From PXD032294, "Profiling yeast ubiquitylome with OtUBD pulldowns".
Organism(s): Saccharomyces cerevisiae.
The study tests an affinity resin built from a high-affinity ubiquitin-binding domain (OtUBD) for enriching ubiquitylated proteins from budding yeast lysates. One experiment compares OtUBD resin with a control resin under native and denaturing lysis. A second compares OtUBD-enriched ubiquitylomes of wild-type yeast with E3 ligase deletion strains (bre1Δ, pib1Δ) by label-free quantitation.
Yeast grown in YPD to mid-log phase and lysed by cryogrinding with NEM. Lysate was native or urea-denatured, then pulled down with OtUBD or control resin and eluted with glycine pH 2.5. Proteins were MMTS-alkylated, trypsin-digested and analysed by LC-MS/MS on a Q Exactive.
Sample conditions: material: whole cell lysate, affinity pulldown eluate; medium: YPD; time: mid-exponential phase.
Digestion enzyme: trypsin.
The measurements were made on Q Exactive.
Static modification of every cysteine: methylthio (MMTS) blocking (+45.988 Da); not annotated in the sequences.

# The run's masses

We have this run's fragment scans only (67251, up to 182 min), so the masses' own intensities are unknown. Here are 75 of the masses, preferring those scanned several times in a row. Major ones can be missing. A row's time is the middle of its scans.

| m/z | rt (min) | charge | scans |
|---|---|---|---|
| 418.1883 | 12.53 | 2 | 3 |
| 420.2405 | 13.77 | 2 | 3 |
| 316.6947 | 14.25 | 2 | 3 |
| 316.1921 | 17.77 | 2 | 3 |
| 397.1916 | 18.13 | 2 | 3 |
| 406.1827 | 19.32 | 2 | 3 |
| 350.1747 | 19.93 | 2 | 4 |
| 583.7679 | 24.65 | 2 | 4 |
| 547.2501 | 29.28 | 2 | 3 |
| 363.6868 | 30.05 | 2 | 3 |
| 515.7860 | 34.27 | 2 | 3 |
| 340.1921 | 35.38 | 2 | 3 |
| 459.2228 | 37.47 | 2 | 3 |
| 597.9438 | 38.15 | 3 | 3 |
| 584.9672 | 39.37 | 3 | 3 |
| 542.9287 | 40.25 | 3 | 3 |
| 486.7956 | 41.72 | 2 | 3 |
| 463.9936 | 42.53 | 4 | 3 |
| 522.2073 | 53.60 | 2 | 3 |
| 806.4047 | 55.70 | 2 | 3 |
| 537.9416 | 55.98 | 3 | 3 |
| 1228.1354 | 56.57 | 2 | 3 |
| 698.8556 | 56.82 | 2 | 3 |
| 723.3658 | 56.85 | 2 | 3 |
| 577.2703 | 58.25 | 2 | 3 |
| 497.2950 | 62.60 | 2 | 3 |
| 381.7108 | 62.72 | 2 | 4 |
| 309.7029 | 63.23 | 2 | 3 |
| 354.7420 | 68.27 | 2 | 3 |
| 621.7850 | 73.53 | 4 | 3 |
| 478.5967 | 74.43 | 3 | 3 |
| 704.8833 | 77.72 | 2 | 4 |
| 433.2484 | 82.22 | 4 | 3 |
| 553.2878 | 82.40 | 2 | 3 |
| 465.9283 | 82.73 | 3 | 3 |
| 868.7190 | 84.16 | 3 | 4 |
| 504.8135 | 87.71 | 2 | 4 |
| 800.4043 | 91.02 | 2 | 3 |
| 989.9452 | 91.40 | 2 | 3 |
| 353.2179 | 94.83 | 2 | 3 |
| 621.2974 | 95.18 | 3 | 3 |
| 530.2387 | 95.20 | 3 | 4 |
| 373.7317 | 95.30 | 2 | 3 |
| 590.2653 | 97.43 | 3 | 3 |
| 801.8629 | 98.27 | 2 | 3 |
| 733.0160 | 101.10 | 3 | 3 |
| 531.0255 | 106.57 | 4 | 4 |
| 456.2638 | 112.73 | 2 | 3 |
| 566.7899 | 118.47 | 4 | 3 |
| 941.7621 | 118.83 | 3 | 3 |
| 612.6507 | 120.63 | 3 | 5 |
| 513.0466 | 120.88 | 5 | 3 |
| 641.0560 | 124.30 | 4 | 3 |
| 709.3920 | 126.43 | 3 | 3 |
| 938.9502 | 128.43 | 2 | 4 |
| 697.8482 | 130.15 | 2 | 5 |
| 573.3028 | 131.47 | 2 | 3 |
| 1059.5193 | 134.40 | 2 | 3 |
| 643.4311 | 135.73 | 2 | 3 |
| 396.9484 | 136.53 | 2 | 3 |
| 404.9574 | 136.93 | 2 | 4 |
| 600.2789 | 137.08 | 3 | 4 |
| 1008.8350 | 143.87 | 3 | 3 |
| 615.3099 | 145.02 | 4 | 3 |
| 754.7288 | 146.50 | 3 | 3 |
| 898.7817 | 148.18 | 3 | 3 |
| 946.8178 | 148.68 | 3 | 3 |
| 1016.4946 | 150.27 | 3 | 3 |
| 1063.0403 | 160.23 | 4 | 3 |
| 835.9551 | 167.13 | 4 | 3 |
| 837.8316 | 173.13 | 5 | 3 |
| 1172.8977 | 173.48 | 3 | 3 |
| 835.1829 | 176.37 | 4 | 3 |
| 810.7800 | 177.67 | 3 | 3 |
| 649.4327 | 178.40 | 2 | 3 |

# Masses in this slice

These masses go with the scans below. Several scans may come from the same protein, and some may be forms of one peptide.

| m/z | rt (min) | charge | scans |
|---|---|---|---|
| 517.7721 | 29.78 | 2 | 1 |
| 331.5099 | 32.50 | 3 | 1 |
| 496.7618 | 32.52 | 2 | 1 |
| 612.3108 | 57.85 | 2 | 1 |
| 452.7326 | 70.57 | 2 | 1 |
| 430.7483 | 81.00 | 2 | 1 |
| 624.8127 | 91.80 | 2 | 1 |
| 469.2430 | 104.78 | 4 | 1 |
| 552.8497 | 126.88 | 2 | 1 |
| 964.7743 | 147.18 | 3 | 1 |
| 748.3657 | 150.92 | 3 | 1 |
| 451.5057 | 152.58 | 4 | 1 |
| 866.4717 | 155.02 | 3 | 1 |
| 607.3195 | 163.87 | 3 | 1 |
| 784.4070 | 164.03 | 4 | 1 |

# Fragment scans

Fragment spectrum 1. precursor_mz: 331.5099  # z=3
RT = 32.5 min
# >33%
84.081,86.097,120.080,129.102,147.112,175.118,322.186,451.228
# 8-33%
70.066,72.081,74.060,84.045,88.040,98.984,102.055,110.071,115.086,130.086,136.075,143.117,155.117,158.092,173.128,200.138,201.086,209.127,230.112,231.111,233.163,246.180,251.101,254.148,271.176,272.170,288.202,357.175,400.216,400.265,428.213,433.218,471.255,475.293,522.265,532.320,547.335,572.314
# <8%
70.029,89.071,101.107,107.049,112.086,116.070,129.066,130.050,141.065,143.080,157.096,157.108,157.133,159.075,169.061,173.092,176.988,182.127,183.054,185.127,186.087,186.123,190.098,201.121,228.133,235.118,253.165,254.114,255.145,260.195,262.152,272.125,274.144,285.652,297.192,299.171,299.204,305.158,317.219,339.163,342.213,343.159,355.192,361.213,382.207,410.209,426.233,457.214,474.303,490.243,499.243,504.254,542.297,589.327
Best hit: AKAEAAEFR (0.98)
Annotated peaks: 84.045 imm(E-H2O), 84.081 imm(K-NH3), 101.107 imm(K), 102.055 imm(E), 112.086 imm(R-NH3), 120.080 imm(F), 157.108 y1-H2O, 158.092 y1-NH3, 175.118 y1, 182.127 b2-H2O, 200.138 b2, 253.165 b3-H2O, 254.114 internal AEA-H2O, 254.148 b3-NH3, 271.176 b3, 272.125 internal AEA, 305.158 y2-NH3, 322.186 y2, 343.159 internal AEAA, 382.207 b4-H2O, 400.216 b4, 433.218 y3-H2O, 451.228 y3, 471.255 b5, 504.254 y4-H2O, 522.265 y4, 542.297 b6

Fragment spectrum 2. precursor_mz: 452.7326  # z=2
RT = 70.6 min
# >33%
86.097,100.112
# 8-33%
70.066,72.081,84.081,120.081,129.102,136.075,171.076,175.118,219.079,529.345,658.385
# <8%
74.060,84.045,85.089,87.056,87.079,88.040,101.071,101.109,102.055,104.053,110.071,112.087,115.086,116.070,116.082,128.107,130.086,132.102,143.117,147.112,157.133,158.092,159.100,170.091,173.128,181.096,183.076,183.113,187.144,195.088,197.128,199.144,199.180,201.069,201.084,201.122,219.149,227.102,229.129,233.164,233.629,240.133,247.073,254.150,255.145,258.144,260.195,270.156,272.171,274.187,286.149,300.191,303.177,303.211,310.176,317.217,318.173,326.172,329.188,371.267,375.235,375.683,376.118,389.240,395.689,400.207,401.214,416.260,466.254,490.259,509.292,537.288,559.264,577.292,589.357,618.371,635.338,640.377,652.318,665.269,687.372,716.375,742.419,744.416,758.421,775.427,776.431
Best hit: DMELIQR (0.99)
Annotated peaks: 84.045 imm(E-H2O), 86.097 imm(L/I), 88.040 a1, 101.071 imm(Q), 102.055 imm(E), 104.053 imm(M), 112.087 imm(R-NH3), 158.092 y1-NH3, 175.118 y1, 219.079 a2, 247.073 b2, 286.149 y2-NH3, 303.177 y2, 376.118 b3, 416.260 y3, 529.345 y4, 640.377 y5-H2O, 658.385 y5

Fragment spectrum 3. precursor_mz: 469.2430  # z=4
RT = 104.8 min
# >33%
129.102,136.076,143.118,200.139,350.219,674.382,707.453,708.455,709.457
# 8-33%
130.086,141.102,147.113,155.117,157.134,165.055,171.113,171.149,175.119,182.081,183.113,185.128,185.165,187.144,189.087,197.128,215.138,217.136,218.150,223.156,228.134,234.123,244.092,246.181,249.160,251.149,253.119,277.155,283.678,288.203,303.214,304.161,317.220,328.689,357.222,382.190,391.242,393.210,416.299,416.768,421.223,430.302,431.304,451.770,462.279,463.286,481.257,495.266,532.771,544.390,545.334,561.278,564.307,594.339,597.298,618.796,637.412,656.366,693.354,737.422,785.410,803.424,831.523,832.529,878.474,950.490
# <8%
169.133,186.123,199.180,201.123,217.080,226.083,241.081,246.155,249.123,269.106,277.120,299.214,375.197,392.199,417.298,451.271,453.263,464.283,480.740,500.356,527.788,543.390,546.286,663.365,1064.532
Best hit: VLHMLSENFEEEIRK (0.99)
Annotated peaks: 129.102 y1-H2O, 130.086 y1-NH3, 147.113 y1, 185.165 a2, 200.139 y3-NH3(2+), 303.214 y2, 328.689 y5-H2O(2+), 350.219 b3, 382.190 internal LHM, 393.210 y6-H2O(2+), 416.299 y3, 453.263 a4, 481.257 b4, 532.771 y8(2+), 545.334 y4, 594.339 b5, 597.298 y9(2+), 656.366 y5-H2O, 663.365 b6-H2O, 674.382 y5, 785.410 y6-H2O, 803.424 y6, 950.490 y7, 1064.532 y8

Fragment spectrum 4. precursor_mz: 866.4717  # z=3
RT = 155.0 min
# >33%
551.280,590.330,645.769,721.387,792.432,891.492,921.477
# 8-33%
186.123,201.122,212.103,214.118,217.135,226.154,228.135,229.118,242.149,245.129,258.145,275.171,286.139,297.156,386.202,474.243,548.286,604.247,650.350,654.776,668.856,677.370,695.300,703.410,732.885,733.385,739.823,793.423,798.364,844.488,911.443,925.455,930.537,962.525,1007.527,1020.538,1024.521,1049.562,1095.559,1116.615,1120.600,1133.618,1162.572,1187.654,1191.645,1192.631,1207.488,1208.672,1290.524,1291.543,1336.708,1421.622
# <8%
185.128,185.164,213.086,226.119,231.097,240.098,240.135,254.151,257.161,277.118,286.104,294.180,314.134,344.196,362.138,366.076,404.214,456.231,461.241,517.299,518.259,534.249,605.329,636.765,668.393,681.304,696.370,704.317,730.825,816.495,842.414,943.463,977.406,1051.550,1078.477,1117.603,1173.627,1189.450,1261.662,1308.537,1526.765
Best hit: (pyro)-QNQLHGHLLALQQLVPQYLSGTR (0.90)
Annotated peaks: 258.145 y5-H2O(2+), 456.231 b8(2+), 461.241 y8(2+), 548.286 b10(2+), 668.856 b12(2+), 696.370 y6, 732.885 b13(2+), 733.385 b13(2+)+i, 798.364 b7, 911.443 b8, 921.477 y8, 1020.538 y9, 1024.521 b9, 1095.559 b10, 1116.615 y10-NH3, 1133.618 y10, 1191.645 b11-NH3, 1208.672 b11, 1261.662 y11, 1336.708 b12

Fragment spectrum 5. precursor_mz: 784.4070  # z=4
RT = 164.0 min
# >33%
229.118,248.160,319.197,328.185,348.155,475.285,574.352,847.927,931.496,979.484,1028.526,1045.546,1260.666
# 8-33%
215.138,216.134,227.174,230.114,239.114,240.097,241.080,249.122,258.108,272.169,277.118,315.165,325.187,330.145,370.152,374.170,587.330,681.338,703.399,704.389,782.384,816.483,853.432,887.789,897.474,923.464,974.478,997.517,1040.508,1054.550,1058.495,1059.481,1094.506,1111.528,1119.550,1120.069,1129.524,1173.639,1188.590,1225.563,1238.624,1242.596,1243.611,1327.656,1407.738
Best hit: VVEFAITHMIDALGTEFSKNDLEVGVATK (0.99)
Annotated peaks: 215.138 internal IT, 216.134 internal SK, 229.118 internal VE, 239.114 internal TH, 248.160 y2, 249.122 internal EF-CO, 277.118 internal EF, 319.197 y3, 328.185 b3, 330.145 internal EFA-H2O, 348.155 internal EFA, 370.152 internal THM, 475.285 y5, 574.352 y6, 587.330 y11(2+), 703.399 y7, 704.389 y13(2+), 816.483 y8, 847.927 y16(2+), 897.474 b8, 931.496 y9, 979.484 y27(3+), 997.517 y19(2+), 1028.526 b9, 1045.546 y10, 1119.550 y21(2+), 1173.639 y11, 1238.624 y23(2+), 1260.666 y12, 1327.656 b12, 1407.738 y13

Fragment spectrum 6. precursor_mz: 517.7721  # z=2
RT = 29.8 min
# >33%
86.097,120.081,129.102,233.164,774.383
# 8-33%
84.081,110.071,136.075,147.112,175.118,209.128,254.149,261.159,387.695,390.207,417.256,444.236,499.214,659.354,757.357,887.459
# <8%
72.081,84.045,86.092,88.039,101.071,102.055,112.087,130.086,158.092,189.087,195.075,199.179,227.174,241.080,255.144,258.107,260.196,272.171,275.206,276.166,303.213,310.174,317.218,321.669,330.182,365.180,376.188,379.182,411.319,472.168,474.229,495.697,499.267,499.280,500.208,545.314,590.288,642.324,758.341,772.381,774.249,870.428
Best hit: FLDNQNKR (0.99)
Annotated peaks: 84.045 imm(Q-NH3), 84.081 imm(K-NH3), 86.097 imm(L/I), 88.039 imm(D), 101.071 imm(Q), 112.087 imm(R-NH3), 120.081 imm(F), 158.092 y1-NH3, 175.118 y1, 233.164 a2, 261.159 b2, 303.213 y2, 321.669 y5-NH3(2+), 330.182 y5(2+), 376.188 b3, 379.182 y6-NH3(2+), 387.695 y6(2+), 417.256 y3, 444.236 y7(2+), 545.314 y4, 642.324 y5-NH3, 659.354 y5, 757.357 y6-NH3, 774.383 y6, 887.459 y7

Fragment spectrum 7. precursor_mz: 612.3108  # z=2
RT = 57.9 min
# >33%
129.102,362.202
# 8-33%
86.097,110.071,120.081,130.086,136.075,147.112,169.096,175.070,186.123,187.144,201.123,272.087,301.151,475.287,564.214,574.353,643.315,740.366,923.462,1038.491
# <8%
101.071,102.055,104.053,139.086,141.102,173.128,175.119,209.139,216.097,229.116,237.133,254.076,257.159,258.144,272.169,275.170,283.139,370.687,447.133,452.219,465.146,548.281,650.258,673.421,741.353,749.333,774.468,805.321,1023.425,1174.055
Best hit: GKDCTVVISQK (0.99)
Annotated peaks: 86.097 imm(L/I), 101.071 imm(Q), 129.102 y1-H2O, 130.086 y1-NH3, 147.112 y1, 169.096 b2-NH3, 173.128 internal TV-CO, 186.123 b2, 201.123 internal TV, 216.097 internal SQ, 257.159 y2-H2O, 258.144 y2-NH3, 275.170 y2, 283.139 b3-H2O, 301.151 b3, 362.202 y3, 465.146 internal DCTV, 475.287 y4, 574.353 y5, 650.258 b6, 673.421 y6, 749.333 b7, 774.468 y7, 923.462 y8, 1038.491 y9

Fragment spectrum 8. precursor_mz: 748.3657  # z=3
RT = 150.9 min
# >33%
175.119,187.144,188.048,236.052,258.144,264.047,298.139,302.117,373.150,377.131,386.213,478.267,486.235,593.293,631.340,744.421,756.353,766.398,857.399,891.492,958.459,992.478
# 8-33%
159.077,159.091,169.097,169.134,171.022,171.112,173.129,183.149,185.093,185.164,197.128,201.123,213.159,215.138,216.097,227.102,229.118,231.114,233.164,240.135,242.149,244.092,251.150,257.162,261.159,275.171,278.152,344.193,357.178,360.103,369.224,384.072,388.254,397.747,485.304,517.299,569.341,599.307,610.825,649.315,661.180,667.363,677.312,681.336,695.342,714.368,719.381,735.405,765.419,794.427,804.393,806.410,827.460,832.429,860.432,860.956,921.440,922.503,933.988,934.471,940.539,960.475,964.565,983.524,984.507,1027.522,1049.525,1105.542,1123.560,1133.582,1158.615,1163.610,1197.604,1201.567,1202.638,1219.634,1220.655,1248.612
Best hit: NCLFTIEKDNQFINELQK (0.99)
Annotated peaks: 236.052 a2, 257.162 y2-H2O, 258.144 y2-NH3, 264.047 b2, 275.171 y2, 357.178 internal INE, 360.103 b3-NH3, 377.131 b3, 388.254 y3, 517.299 y4, 631.340 y5, 744.421 y6, 891.492 y7, 933.988 y15(2+), 1133.582 y9, 1248.612 y10

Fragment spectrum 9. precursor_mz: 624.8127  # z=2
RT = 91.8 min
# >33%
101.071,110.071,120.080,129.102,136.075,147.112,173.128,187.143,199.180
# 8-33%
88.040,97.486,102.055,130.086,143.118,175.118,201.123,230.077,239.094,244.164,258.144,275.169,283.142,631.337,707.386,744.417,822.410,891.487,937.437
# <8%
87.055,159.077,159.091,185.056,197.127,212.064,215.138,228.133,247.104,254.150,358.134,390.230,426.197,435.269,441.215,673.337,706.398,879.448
Against scan 8, the neutral mass is about 994.46 Da lighter. The peaks in common include that scan's y2, y5, y6 and y7.
Best hit: DNQFINELQK (0.99)
Annotated peaks: 87.055 imm(N), 88.040 a1, 101.071 imm(Q), 102.055 imm(E), 120.080 imm(F), 129.102 y1-H2O, 130.086 y1-NH3, 147.112 y1, 212.064 b2-H2O, 230.077 b2, 258.144 y2-NH3, 275.169 y2, 358.134 b3, 631.337 y5, 744.417 y6, 891.487 y7

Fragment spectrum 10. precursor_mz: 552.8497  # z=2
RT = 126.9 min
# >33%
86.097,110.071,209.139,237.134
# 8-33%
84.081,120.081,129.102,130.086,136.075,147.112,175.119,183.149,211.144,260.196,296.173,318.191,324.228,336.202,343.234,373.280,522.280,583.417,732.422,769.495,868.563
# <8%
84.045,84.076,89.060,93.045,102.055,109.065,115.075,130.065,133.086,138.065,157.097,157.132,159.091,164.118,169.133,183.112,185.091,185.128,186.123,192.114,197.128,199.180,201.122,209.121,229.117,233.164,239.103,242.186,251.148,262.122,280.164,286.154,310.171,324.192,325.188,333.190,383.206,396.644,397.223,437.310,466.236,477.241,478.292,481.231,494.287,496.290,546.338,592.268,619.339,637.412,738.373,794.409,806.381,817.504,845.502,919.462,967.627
Best hit: HVVWPILLK (0.99)
Annotated peaks: 84.081 imm(K-NH3), 86.097 imm(L/I), 110.071 imm(H), 129.102 y1-H2O, 130.086 y1-NH3, 147.112 y1, 159.091 imm(W), 183.149 internal PI-CO, 209.139 a2, 211.144 internal PI, 237.134 b2, 242.186 y2-H2O, 260.196 y2, 286.154 internal VW, 310.171 b5(2+), 318.191 b3-H2O, 324.228 internal PIL, 336.202 b3, 373.280 y3, 383.206 internal VWP, 397.223 internal WPI, 437.310 internal PILL, 494.287 a4, 496.290 internal VWPI, 522.280 b4, 583.417 y5, 619.339 b5, 732.422 b6, 769.495 y6, 817.504 a7, 845.502 b7, 868.563 y7, 967.627 y8

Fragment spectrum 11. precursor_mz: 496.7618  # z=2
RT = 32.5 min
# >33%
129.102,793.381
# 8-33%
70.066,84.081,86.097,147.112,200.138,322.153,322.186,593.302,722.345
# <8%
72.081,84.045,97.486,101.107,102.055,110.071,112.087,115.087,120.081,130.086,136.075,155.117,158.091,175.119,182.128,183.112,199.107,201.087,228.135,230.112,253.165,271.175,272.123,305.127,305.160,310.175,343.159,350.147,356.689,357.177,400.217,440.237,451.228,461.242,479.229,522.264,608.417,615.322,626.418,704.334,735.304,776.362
Same neutral mass as scan 1, in a different charge state and at about the same time. The peaks in common include scan 1's b2, b3, b4, y1, y2, y3 and y4.
Best hit: AKAEAAEFR (0.99)
Annotated peaks: 84.045 imm(E-H2O), 84.081 imm(K-NH3), 101.107 imm(K), 102.055 imm(E), 112.087 imm(R-NH3), 120.081 imm(F), 158.091 y1-NH3, 175.119 y1, 182.128 b2-H2O, 183.112 b2-NH3, 200.138 b2, 201.087 internal AE, 253.165 b3-H2O, 271.175 b3, 272.123 internal AEA, 305.160 y2-NH3, 322.186 y2, 343.159 internal AEAA, 400.217 b4, 451.228 y3, 461.242 y8(2+), 522.264 y4, 593.302 y5, 704.334 y6-H2O, 722.345 y6, 793.381 y7

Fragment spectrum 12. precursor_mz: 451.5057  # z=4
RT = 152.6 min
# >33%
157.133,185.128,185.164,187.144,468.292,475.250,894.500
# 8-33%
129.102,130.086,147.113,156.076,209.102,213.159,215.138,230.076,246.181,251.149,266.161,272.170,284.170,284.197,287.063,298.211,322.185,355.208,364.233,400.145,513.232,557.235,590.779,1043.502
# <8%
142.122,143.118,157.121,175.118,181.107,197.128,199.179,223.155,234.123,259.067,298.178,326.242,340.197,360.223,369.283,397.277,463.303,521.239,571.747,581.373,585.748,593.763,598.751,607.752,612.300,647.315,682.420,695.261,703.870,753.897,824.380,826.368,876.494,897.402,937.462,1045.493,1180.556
Best hit: LALVILHCPDTILAHK (0.99)
Annotated peaks: 129.102 y1-H2O, 130.086 y1-NH3, 147.113 y1, 157.133 a2, 181.107 internal AH-CO, 185.128 b2, 185.164 internal LV-CO, 187.144 internal TI-CO, 197.128 internal TI-H2O, 209.102 internal AH, 213.159 internal LV, 215.138 internal TI, 223.155 internal LH-CO, 251.149 internal LH, 259.067 internal HC-CO, 266.161 y2-H2O, 284.170 y2, 284.197 internal ALV, 287.063 internal HC, 298.211 b3, 322.185 internal LAH, 326.242 internal LVI, 355.208 y3, 364.233 internal ILH, 369.283 a4, 397.277 b4, 400.145 internal LHC, 463.303 internal VILH, 468.292 y4, 513.232 internal ILHC, 581.373 y5, 590.779 y10(2+), 647.315 y11(2+), 682.420 y6, 703.870 y12(2+), 876.494 y8-H2O, 894.500 y8, 1043.502 y9, 1180.556 y10

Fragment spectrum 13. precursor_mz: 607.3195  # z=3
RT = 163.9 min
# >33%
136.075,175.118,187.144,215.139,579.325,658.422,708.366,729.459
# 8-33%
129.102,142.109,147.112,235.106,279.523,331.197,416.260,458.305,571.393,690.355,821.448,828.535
Best hit: TLAQVEDELLEYIQR (0.90)
Annotated peaks: 136.075 imm(Y), 175.118 y1, 187.144 a2, 215.139 b2, 416.260 y3, 579.325 y4, 690.355 y5-H2O, 708.366 y5, 821.448 y6

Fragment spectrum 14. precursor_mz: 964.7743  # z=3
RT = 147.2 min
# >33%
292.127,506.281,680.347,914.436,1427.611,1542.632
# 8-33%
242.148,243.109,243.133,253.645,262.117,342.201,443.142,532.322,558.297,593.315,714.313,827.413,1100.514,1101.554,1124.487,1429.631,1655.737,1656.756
Best hit: YQQSQDIFNIIDPDDDASFSSPPHR (0.90)
Annotated peaks: 253.645 y4(2+), 262.117 internal FN, 292.127 b2, 342.201 internal IID, 443.142 internal DPDD, 506.281 y4, 593.315 y5, 680.347 y6, 714.313 y13(2+), 827.413 y7, 914.436 y8, 1100.514 y10, 1124.487 b9, 1427.611 y13, 1542.632 y14, 1655.737 y15

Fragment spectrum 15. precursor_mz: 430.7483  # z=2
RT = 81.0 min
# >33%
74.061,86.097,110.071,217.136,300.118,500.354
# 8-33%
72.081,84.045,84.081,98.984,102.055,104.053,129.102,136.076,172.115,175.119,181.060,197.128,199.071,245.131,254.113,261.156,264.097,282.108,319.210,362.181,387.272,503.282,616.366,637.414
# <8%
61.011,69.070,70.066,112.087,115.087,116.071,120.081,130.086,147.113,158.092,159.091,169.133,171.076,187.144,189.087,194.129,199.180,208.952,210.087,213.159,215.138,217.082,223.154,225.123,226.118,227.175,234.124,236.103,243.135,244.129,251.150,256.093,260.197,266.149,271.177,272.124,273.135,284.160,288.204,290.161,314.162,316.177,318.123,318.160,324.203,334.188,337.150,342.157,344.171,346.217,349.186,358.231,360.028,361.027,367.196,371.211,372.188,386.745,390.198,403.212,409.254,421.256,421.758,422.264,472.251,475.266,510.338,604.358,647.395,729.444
Best hit: MLLLENK (0.99)
Annotated peaks: 84.045 imm(E-H2O), 84.081 imm(K-NH3), 86.097 imm(L/I), 102.055 imm(E), 104.053 imm(M), 129.102 y1-H2O, 130.086 y1-NH3, 147.113 y1, 217.136 a2, 244.129 y2-NH3, 245.131 b2, 261.156 y2, 372.188 y3-H2O, 390.198 y3, 503.282 y4, 616.366 y5, 729.444 y6

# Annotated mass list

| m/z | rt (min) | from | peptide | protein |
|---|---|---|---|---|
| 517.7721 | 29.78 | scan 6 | FLDNQNKR | TRM732 (or a close relative) |
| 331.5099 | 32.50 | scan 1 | AKAEAAEFR | SCL1 |
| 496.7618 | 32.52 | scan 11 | AKAEAAEFR | SCL1 |
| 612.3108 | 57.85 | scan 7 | GKDCTVVISQK | SCL1 |
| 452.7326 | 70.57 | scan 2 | DMELIQR | TRM732 |
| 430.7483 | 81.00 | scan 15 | MLLLENK | TRM732 |
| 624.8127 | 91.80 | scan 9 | DNQFINELQK | TRM732 |
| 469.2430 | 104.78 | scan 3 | VLHMLSENFEEEIRK | TRM732 |
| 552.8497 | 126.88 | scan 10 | HVVWPILLK | OCA5 |
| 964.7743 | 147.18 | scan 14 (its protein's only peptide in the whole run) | YQQSQDIFNIIDPDDDASFSSPPHR | GID7 (rests on one peptide) |
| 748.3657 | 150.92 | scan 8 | NCLFTIEKDNQFINELQK | TRM732 |
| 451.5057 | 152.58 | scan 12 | LALVILHCPDTILAHK | OCA5 |
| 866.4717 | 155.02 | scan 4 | (pyro)-QNQLHGHLLALQQLVPQYLSGTR | TRM732 |
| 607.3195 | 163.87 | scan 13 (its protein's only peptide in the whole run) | TLAQVEDELLEYIQR | REX2 (rests on one peptide) |
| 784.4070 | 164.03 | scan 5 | VVEFAITHMIDALGTEFSKNDLEVGVATK | SCL1 |

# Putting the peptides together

- Scans 1, 5, 7 and 11: 3 peptides of Proteasome subunit alpha type-1 (SCL1, P21243). These scans cover residues 47-57, 97-105 and 202-230 of its 252 residues.
- Scans 2, 3, 4, 6, 8, 9 and 15: 7 peptides of tRNA (32-2'-O)-methyltransferase regulator TRM732 (TRM732, Q03496). These scans cover residues 462-469, 947-961, 971-1000, 1007-1013 and 1310-1327 of its 1420 residues. 1 of the peptides could also come from a close relative.
- Scans 10 and 12: 2 peptides of Oxidant-induced cell-cycle arrest protein 5 (OCA5, P38738). These scans cover residues 57-65 and 329-344 of its 679 residues.